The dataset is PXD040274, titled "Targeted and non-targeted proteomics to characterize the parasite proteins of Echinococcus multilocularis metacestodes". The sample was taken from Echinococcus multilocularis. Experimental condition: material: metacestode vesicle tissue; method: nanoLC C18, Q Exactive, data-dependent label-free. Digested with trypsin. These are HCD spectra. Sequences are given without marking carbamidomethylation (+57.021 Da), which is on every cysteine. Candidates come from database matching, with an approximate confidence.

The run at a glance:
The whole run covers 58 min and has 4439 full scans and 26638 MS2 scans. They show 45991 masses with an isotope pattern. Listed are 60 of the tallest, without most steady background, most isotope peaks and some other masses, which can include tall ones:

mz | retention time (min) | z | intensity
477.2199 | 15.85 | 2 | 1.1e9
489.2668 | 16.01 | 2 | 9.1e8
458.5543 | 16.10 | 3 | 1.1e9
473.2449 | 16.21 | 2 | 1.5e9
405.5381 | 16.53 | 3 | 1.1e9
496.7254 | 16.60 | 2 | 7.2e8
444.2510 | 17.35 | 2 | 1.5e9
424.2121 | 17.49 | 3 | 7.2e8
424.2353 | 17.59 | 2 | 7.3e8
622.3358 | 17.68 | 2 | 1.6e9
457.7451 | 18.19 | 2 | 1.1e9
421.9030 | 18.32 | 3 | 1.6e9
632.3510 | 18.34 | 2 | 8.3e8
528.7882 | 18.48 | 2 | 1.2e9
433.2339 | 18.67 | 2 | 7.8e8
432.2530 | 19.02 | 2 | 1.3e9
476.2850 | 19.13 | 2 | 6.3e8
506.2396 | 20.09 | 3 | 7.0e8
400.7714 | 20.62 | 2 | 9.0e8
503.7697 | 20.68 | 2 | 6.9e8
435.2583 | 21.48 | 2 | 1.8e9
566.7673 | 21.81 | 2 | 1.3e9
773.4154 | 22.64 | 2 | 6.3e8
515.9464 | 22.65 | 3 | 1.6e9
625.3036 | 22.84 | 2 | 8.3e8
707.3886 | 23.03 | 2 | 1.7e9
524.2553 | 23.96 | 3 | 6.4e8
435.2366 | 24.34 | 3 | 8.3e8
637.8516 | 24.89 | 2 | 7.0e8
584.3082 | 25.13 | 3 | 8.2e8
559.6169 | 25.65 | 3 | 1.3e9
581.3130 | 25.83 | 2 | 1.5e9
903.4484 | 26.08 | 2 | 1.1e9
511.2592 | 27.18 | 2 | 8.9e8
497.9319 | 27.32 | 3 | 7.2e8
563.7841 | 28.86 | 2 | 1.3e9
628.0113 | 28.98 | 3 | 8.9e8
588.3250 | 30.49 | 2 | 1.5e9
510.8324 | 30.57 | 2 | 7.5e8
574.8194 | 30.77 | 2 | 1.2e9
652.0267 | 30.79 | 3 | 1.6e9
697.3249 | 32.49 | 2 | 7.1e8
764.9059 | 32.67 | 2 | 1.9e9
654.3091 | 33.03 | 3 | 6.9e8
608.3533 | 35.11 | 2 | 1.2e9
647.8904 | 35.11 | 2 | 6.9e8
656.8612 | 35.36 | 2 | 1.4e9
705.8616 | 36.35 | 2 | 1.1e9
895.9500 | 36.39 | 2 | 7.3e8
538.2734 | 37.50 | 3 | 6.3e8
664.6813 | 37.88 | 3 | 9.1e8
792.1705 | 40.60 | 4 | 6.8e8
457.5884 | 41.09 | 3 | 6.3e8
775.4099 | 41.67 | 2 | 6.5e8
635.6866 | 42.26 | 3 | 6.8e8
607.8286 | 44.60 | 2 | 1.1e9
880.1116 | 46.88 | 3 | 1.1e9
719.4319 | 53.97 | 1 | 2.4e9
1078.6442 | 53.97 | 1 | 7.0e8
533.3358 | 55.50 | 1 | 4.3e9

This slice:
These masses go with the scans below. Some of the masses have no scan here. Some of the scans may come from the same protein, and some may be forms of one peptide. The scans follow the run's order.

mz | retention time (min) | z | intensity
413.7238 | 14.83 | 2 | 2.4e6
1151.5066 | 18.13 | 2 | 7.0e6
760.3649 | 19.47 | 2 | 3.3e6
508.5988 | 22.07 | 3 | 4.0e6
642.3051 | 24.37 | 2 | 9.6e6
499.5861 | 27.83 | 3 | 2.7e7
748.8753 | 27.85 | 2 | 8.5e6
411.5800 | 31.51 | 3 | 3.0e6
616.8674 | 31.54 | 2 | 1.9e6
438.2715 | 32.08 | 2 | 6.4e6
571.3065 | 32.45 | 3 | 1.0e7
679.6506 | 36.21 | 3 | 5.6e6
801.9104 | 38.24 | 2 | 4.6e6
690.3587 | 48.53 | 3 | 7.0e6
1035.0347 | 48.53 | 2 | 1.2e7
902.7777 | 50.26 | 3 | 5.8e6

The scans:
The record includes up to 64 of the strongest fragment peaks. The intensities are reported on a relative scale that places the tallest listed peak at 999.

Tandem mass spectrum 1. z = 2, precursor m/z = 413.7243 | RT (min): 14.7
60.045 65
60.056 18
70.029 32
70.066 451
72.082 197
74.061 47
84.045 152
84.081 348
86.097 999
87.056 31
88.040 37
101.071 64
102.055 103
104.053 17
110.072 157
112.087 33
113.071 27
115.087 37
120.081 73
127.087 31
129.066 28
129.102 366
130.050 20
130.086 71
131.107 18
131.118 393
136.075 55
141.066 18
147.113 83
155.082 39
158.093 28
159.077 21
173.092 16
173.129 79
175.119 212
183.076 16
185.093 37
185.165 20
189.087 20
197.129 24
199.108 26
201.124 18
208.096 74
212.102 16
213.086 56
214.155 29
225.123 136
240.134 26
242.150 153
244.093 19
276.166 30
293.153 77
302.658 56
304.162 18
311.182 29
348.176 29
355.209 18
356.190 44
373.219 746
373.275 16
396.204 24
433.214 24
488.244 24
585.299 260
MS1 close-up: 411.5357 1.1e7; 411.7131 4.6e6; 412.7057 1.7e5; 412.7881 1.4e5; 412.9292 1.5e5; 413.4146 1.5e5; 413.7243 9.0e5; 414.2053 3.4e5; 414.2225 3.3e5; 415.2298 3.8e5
Ions assigned: 70.066 is P immonium, 74.061 is T immonium, 84.045 is Q-NH3 immonium, 86.097 is L/I immonium, 88.040 is D immonium, 101.071 is Q immonium, 112.087 is R-NH3 immonium, 158.093 is y1-NH3, 175.119 is y1, 185.093 is internal PD-CO, 199.108 is internal PT, 213.086 is internal PD, 214.155 is a2, 225.123 is b2-NH3, 242.150 is b2, 276.166 is y2, 293.153 is y5++, 348.176 is y6-H2O++, 355.209 is y3-H2O, 356.190 is y3-NH3, 373.219 is y3, 488.244 is y4, 585.299 is y5
Leading candidate: LQPDPTR, confident
Source protein: Alpha-galactosidase (EmuJ_000340500, A0A068Y1K3)

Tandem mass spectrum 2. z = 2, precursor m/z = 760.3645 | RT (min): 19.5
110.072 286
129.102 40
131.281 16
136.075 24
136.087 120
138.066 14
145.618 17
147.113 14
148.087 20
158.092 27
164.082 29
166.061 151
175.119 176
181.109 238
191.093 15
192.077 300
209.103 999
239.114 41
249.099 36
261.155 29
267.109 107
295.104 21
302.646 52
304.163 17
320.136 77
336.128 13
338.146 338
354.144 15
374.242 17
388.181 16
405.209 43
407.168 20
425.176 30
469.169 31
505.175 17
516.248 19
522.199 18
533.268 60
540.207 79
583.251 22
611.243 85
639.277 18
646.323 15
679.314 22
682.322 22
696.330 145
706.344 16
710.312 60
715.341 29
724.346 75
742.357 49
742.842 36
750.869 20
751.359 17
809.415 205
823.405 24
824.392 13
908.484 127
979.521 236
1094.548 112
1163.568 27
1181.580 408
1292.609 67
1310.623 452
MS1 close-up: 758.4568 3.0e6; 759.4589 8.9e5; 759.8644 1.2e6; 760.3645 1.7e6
Ions assigned: 110.072 is H immonium, 136.075 is Y immonium, 158.092 is y1-NH3, 175.119 is y1, 181.109 is a2, 191.093 is b2-H2O, 209.103 is b2, 239.114 is internal HE-CO, 249.099 is internal HE-H2O, 267.109 is internal HE, 304.163 is y2, 320.136 is b3-H2O, 336.128 is internal HES-H2O, 338.146 is b3, 354.144 is internal HES, 388.181 is y3-NH3, 405.209 is y3, 407.168 is b4-H2O, 425.176 is b4, 469.169 is internal HESD, 522.199 is b5-H2O, 533.268 is y4, 540.207 is b5, 583.251 is a6, 611.243 is b6, 696.330 is y5, 710.312 is b7, 715.341 is y12-H2O++, 724.346 is y12++, 809.415 is y6, 908.484 is y7, 979.521 is y8, 1094.548 is y9, 1163.568 is y10-H2O, 1181.580 is y10, 1292.609 is y11-H2O, 1310.623 is y11
Leading candidate: AHESDAVLYQTER picked at isotope +1, confident
Source protein: Expressed conserved protein (EmuJ_001097100, A0A068YIV8)

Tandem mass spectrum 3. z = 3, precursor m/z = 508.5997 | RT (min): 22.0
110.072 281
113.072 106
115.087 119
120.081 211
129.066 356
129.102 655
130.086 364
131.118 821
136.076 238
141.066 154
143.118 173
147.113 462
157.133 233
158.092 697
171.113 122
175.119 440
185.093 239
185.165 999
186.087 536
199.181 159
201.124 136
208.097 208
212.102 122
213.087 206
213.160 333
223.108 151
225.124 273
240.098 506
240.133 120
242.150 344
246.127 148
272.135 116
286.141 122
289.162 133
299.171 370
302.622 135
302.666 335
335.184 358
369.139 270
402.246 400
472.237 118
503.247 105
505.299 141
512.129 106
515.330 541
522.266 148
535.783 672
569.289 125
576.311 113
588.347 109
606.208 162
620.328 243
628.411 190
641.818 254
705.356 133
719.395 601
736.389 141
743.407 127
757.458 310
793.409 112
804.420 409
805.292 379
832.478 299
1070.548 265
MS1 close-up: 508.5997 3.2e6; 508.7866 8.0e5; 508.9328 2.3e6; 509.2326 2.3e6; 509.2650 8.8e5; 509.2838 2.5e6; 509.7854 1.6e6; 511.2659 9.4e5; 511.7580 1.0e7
Relative to scan 1, this peptide measures about 697.34 Da heavier. Shared peaks include that scan's b2. Shifted by that mass, divided by the ion's charge: scan 1's y3 to 1070.548 (y9 here), y5++ to 641.818 (y11++ here).
Ions assigned: 110.072 is H immonium, 120.081 is F immonium, 129.102 is y1-H2O, 130.086 is y1-NH3, 147.113 is y1, 225.124 is b2-NH3, 242.150 is b2, 472.237 is y4, 535.783 is y9++, 569.289 is y5, 641.818 is y11++, 1070.548 is y9
Leading candidate: LQPDPTRFPHGMK, probable
Source protein: Alpha-galactosidase (EmuJ_000340500, A0A068Y1K3)
Likely also present: NAIVDAVSTK (2+, m/z 509.28): 186.087 is b2, 299.171 is b3, 505.299 is y5, 620.328 is y6, 719.395 is y7, 832.478 is y8

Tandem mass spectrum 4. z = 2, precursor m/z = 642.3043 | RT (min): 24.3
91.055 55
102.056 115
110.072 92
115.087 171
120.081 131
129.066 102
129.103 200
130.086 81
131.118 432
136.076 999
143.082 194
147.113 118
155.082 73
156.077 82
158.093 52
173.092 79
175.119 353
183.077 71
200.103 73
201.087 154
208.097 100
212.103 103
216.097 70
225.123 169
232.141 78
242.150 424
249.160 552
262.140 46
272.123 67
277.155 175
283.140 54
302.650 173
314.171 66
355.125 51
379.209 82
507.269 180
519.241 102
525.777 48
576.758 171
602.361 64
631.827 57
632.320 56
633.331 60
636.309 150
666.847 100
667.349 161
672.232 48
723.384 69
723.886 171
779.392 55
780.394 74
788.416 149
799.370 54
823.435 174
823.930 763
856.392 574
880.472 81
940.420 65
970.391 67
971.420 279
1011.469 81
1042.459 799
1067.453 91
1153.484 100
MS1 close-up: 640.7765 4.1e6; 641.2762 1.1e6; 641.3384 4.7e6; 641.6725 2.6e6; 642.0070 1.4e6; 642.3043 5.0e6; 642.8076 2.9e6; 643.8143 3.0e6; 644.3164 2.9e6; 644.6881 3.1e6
Ions assigned: 102.056 is E immonium, 120.081 is F immonium, 136.076 is Y immonium, 158.093 is y1-NH3, 175.119 is y1, 200.103 is internal QA, 225.123 is b2-NH3, 232.141 is y2, 242.150 is b2, 379.209 is y3, 507.269 is y4, 576.758 is y10-H2O++, 636.309 is y5, 799.370 is y6, 856.392 is y7, 971.420 is y8, 1042.459 is y9, 1153.484 is y10-NH3
Leading candidate: IQADGYEQFGR, confident
Source protein: a variant or close relative of Alpha-galactosidase (EmuJ_000340500, A0A068Y1K3)

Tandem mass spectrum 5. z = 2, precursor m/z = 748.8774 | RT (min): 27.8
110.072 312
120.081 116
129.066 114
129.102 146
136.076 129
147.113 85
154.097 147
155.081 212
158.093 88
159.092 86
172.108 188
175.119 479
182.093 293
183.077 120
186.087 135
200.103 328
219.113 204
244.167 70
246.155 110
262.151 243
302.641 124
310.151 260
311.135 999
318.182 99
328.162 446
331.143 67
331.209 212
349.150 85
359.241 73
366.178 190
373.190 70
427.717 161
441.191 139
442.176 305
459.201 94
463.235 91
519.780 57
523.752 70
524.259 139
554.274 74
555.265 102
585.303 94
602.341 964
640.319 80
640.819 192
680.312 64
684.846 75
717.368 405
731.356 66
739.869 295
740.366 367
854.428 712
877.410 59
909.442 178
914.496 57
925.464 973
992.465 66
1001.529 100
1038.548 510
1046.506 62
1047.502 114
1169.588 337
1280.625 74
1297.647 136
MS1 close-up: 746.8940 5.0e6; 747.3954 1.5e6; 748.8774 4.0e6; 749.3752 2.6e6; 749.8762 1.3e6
Ions assigned: 110.072 is H immonium, 158.093 is y1-NH3, 159.092 is W immonium, 172.108 is a2, 175.119 is y1, 182.093 is b2-H2O, 183.077 is b2-NH3, 200.103 is b2, 246.155 is y2, 310.151 is b3-H2O, 311.135 is b3-NH3, 328.162 is b3, 331.143 is internal AQM, 359.241 is y3, 373.190 is internal QML, 427.717 is y7++, 441.191 is b4-H2O, 442.176 is b4-NH3, 459.201 is b4, 463.235 is y8++, 519.780 is y9++, 554.274 is b5-H2O, 555.265 is b5-NH3, 585.303 is y10++, 602.341 is y5, 640.319 is y11-H2O++, 640.819 is y11-NH3++, 684.846 is y12++, 717.368 is y6, 739.869 is p-H2O++, 740.366 is p-NH3++, 854.428 is y7, 925.464 is y8, 1038.548 is y9, 1169.588 is y10, 1280.625 is y11-NH3, 1297.647 is y11
Leading candidate: QAQMLAHDGWLAR, confident
Source protein: Alpha-galactosidase (EmuJ_000340500, A0A068Y1K3)

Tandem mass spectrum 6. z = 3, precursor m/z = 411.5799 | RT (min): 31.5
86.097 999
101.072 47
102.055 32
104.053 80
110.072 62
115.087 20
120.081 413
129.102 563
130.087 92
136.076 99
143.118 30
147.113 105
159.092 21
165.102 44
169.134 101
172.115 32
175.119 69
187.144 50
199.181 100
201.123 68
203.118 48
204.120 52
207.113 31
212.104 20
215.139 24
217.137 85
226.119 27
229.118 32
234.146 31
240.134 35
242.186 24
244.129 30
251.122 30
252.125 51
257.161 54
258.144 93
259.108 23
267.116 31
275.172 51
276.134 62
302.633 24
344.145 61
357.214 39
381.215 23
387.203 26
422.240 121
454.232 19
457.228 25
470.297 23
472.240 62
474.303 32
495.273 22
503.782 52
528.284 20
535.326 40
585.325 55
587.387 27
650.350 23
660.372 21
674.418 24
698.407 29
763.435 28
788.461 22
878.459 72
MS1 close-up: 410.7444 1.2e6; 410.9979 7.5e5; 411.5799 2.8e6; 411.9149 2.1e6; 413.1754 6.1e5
Ions assigned: 86.097 is L/I immonium, 101.072 is Q immonium, 120.081 is F immonium, 129.102 is y1-H2O, 130.087 is y1-NH3, 147.113 is y1, 169.134 is b3-H2O++, 199.181 is a2, 201.123 is internal DL-CO, 229.118 is internal DL, 242.186 is internal IK, 244.129 is internal KD, 257.161 is y2-H2O, 258.144 is y2-NH3, 275.172 is y2, 276.134 is internal FQ, 344.145 is internal DLD, 357.214 is internal IKD, 422.240 is y3, 457.228 is internal DLDI, 470.297 is b4, 472.240 is internal KDLD, 495.273 is y8-NH3++, 503.782 is y8++, 535.326 is y4, 650.350 is y5, 698.407 is b6, 763.435 is y6, 878.459 is y7
Leading candidate: IIKDLDIFQK, confident
Source protein: Expressed conserved protein (EmuJ_001097100, A0A068YIV8)

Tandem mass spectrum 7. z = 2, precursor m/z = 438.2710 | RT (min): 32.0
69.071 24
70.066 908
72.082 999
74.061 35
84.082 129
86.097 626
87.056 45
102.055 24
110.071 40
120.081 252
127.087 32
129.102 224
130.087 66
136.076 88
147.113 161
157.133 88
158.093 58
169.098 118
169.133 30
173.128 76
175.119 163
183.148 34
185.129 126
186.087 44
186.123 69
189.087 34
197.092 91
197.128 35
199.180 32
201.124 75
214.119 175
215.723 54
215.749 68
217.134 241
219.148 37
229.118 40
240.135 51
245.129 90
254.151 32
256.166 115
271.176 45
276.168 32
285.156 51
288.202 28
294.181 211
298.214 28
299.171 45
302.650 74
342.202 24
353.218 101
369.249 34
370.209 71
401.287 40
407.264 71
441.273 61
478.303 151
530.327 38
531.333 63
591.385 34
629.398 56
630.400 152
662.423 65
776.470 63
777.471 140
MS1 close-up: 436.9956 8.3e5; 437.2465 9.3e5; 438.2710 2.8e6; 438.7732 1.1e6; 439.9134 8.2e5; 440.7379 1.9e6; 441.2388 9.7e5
Ions assigned: 72.082 is V immonium, 84.082 is K-NH3 immonium, 86.097 is L/I immonium, 87.056 is N immonium, 120.081 is F immonium, 129.102 is y1-H2O, 130.087 is y1-NH3, 147.113 is y1, 157.133 is internal AI-CO, 158.093 is internal NA-CO, 185.129 is internal AI, 186.087 is internal NA, 186.123 is a2, 197.092 is b2-NH3, 214.119 is b2, 256.166 is internal AIA, 276.168 is y2-H2O, 285.156 is b3, 294.181 is y2, 298.214 is internal IAL, 299.171 is internal NAI, 369.249 is internal AIAL, 370.209 is internal NAIA, 407.264 is y3, 478.303 is y4, 591.385 is y5, 662.423 is y6, 776.470 is y7
Leading candidate: VNAIALFK, confident
Source protein: Expressed conserved protein (EmuJ_001097100, A0A068YIV8)

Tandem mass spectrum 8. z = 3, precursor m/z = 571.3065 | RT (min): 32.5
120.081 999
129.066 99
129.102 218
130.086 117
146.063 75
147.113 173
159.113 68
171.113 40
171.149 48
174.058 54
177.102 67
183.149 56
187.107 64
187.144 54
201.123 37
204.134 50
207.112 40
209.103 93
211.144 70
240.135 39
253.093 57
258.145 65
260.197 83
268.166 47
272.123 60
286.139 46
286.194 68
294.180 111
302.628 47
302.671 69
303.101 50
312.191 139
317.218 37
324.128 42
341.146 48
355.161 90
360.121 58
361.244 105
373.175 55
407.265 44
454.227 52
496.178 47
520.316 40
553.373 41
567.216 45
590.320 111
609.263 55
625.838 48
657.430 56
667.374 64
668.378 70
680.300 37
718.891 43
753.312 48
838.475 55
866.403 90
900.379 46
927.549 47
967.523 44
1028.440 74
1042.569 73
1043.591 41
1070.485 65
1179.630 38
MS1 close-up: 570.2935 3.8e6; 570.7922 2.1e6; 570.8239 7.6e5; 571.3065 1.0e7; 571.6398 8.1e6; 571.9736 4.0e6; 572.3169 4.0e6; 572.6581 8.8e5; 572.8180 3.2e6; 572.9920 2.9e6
Ions assigned: 120.081 is F immonium, 129.066 is b2, 129.102 is y1-H2O, 130.086 is y1-NH3, 147.113 is y1, 159.113 is internal SV-CO, 171.113 is internal VA, 183.149 is internal IP-CO, 187.107 is internal SV, 209.103 is internal AH, 211.144 is internal IP, 240.135 is internal SVA-H2O, 253.093 is internal HD, 258.145 is internal SVA, 260.197 is y2, 286.194 is y5++, 294.180 is internal PLT-H2O, 312.191 is internal PLT, 324.128 is internal AHD, 361.244 is y3, 454.227 is internal ENIP, 496.178 is internal HDEN, 553.373 is y5-H2O, 590.320 is y10++, 625.838 is y11++, 718.891 is y13++, 927.549 is y8, 1028.440 is b10, 1042.569 is y9, 1179.630 is y10
Leading candidate: AGFSVAHDENIPLTIK, confident
Source protein: Expressed conserved protein (EmuJ_001097100, A0A068YIV8)

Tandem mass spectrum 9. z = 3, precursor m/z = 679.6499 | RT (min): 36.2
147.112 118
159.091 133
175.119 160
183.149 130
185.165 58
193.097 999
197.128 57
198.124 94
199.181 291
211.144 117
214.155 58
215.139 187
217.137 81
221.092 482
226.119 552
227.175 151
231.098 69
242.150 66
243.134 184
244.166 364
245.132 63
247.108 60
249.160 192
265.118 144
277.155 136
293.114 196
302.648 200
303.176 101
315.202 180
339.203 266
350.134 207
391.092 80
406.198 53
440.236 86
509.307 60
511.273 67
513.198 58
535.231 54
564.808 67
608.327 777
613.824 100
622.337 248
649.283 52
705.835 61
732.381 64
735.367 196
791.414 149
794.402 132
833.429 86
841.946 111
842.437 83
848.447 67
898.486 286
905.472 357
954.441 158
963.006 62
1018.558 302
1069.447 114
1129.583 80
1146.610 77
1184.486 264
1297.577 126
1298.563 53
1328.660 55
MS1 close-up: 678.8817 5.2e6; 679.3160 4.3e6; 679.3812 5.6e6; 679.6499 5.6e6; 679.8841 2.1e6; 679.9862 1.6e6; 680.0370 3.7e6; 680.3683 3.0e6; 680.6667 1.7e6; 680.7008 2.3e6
Ions assigned: 159.091 is W immonium, 175.119 is y1, 193.097 is a2, 221.092 is b2, 303.176 is y2, 350.134 is b3, 391.092 is internal DDC, 406.198 is internal EYI, 440.236 is y3, 511.273 is y4, 513.198 is b4, 535.231 is y8++, 608.327 is y5, 649.283 is y10++, 705.835 is y11++, 794.402 is y6, 954.441 is y7, 1069.447 is y8, 1184.486 is y9, 1297.577 is y10
Leading candidate: GYEYIIIDDCWPAHQR picked at isotope +1, confident
Source protein: Alpha-galactosidase (EmuJ_000340500, A0A068Y1K3)

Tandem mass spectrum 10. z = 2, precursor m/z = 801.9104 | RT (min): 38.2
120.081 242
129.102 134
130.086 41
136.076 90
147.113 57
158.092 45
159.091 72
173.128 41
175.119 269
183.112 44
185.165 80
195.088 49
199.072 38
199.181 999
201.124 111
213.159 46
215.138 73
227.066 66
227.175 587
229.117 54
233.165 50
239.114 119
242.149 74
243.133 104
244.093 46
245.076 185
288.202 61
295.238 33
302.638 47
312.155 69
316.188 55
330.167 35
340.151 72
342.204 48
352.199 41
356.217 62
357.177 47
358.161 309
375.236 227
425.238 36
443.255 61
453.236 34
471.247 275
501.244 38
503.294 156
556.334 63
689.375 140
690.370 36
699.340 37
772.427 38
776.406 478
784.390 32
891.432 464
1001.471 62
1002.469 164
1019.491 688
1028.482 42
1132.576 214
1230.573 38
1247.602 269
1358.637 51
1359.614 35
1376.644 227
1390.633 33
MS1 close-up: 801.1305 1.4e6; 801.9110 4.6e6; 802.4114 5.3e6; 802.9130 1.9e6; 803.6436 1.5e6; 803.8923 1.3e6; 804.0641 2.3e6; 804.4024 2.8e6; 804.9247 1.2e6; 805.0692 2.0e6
Ions assigned: 158.092 is y1-NH3, 159.091 is W immonium, 173.128 is internal SL-CO, 175.119 is y1, 183.112 is internal SL-H2O, 199.181 is a2, 201.124 is internal SL, 215.138 is internal LE-CO, 227.066 is internal ED-H2O, 227.175 is b2, 229.117 is internal DI, 242.149 is internal IQ, 243.133 is internal LE, 244.093 is internal QD, 245.076 is internal ED, 288.202 is y2, 340.151 is internal LED-H2O, 356.217 is b3, 357.177 is internal DIQ, 358.161 is internal LED, 375.236 is y3, 453.236 is b4-H2O, 471.247 is b4, 501.244 is y8-H2O++, 503.294 is y4, 689.375 is y5, 776.406 is y6, 891.432 is y7, 1001.471 is y8-H2O, 1002.469 is y8-NH3, 1019.491 is y8, 1132.576 is y9, 1230.573 is y10-NH3, 1247.602 is y10, 1358.637 is y11-H2O, 1359.614 is y11-NH3, 1376.644 is y11
Leading candidate: LLEDIQDSWQSLR, confident
Source protein: a variant or close relative of Alpha-galactosidase (EmuJ_000340500, A0A068Y1K3)

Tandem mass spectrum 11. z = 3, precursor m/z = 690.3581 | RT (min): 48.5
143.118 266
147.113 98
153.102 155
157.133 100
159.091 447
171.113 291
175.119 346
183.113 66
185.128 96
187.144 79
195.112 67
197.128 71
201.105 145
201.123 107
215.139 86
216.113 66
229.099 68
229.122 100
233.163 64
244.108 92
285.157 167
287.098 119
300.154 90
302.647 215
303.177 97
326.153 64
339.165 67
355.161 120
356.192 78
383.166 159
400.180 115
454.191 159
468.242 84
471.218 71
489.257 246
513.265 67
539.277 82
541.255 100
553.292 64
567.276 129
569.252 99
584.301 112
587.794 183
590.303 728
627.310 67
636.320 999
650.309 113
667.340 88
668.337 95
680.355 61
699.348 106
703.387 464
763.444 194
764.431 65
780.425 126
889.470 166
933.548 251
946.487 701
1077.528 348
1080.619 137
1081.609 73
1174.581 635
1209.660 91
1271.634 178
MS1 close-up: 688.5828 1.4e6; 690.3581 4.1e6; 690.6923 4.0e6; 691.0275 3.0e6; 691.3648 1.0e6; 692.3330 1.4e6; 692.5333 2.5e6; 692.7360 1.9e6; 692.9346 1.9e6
Ions assigned: 143.118 is internal GL-CO, 157.133 is internal LA-CO, 159.091 is W immonium, 171.113 is internal GL, 175.119 is y1, 185.128 is internal LA, 187.144 is internal LT-CO, 195.112 is internal PP, 197.128 is internal LT-H2O, 201.105 is internal PM-CO, 201.123 is a2, 215.139 is internal LT, 216.113 is internal GW-CO, 229.099 is internal PM, 244.108 is internal GW, 285.157 is internal NGL, 287.098 is internal DNG, 303.177 is y2, 326.153 is internal PPM, 356.192 is internal NGLA, 400.180 is b4, 489.257 is y3, 513.265 is b5, 567.276 is b6-NH3, 569.252 is internal PPMGW, 584.301 is b6, 587.794 is y9++, 590.303 is y4, 627.310 is y10-H2O++, 636.320 is y10++, 680.355 is b7-NH3, 703.387 is y5, 780.425 is b8-H2O, 889.470 is y6, 946.487 is y7, 1077.528 is y8, 1174.581 is y9, 1271.634 is y10
Leading candidate: LDNGLALTPPMGWLTWQR, confident
Source protein: Alpha-galactosidase (EmuJ_000340500, A0A068Y1K3)

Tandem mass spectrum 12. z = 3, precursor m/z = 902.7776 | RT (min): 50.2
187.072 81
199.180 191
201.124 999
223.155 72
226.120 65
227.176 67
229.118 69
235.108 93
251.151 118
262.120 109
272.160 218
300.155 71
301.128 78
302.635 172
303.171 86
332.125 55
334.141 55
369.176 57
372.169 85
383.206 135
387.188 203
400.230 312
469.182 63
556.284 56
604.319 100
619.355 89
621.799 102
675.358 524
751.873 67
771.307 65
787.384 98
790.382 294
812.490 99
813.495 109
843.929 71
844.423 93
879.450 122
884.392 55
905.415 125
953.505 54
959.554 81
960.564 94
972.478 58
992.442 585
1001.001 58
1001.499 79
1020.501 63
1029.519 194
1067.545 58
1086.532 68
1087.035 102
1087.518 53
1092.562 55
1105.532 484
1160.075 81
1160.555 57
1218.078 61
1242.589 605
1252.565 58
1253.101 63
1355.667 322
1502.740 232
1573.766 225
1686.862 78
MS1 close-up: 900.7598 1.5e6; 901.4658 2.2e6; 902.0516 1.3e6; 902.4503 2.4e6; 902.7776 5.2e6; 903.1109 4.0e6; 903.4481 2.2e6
Ions assigned: 187.072 is internal AD, 201.124 is b2, 223.155 is internal LH-CO, 226.120 is internal PQ, 251.151 is internal LH, 262.120 is internal FN, 272.160 is b3, 300.155 is internal LAD, 301.128 is internal GGW, 334.141 is internal ADF, 369.176 is b4-H2O, 372.169 is internal GGWA, 383.206 is y3-NH3, 387.188 is b4, 400.230 is y3, 604.319 is y5, 621.799 is y11++, 675.358 is y6, 751.873 is y13++, 787.384 is y14++, 790.382 is y7, 843.929 is y15++, 879.450 is y16++, 905.415 is y8, 972.478 is y17++, 992.442 is y9, 1001.001 is y18++, 1001.499 is y18++ M+1, 1020.501 is y19-H2O++, 1029.519 is y19++, 1086.532 is y20++, 1087.035 is y20++ M+1, 1087.518 is y10-H2O, 1105.532 is y10, 1160.075 is y21++, 1242.589 is y11, 1253.101 is y23++, 1355.667 is y12, 1502.740 is y13, 1573.766 is y14, 1686.862 is y15
Leading candidate: SLADFNGGWALAFLHLSDDAGFPQR picked at isotope +1, probable
Source protein: a variant or close relative of Alpha-galactosidase (EmuJ_000340500, A0A068Y1K3)

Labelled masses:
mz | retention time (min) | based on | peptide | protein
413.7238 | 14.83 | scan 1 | LQPDPTR | Alpha-galactosidase (A0A068Y1K3)
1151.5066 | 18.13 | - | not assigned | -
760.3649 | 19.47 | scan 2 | AHESDAVLYQTER picked at isotope +1 | Expressed conserved protein (A0A068YIV8)
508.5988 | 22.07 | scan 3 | LQPDPTRFPHGMK | Alpha-galactosidase (A0A068Y1K3)
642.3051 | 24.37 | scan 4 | IQADGYEQFGR | a variant or close relative of Alpha-galactosidase (A0A068Y1K3)
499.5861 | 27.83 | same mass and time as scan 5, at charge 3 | QAQMLAHDGWLAR | Alpha-galactosidase (A0A068Y1K3)
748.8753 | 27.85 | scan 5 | QAQMLAHDGWLAR | Alpha-galactosidase (A0A068Y1K3)
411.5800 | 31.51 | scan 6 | IIKDLDIFQK | Expressed conserved protein (A0A068YIV8)
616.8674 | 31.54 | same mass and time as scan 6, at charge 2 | IIKDLDIFQK | Expressed conserved protein (A0A068YIV8)
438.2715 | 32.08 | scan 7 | VNAIALFK | Expressed conserved protein (A0A068YIV8)
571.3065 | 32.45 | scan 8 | AGFSVAHDENIPLTIK | Expressed conserved protein (A0A068YIV8)
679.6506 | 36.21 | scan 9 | GYEYIIIDDCWPAHQR picked at isotope +1 | Alpha-galactosidase (A0A068Y1K3)
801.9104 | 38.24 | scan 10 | LLEDIQDSWQSLR | a variant or close relative of Alpha-galactosidase (A0A068Y1K3)
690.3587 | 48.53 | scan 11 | LDNGLALTPPMGWLTWQR | Alpha-galactosidase (A0A068Y1K3)
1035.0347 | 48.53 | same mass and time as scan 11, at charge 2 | LDNGLALTPPMGWLTWQR | Alpha-galactosidase (A0A068Y1K3)
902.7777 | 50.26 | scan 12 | SLADFNGGWALAFLHLSDDAGFPQR picked at isotope +1 | a variant or close relative of Alpha-galactosidase (A0A068Y1K3)

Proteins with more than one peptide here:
- Scans 1, 3, 4, 5, 9, 10, 11 and 12: 8 peptides of Alpha-galactosidase (EmuJ_000340500, A0A068Y1K3) or of its close relatives.
- Scans 2, 6, 7 and 8: 4 peptides of Expressed conserved protein (EmuJ_001097100, A0A068YIV8). These scans cover residues 69-81, 128-153 and 186-193 of its 289 residues.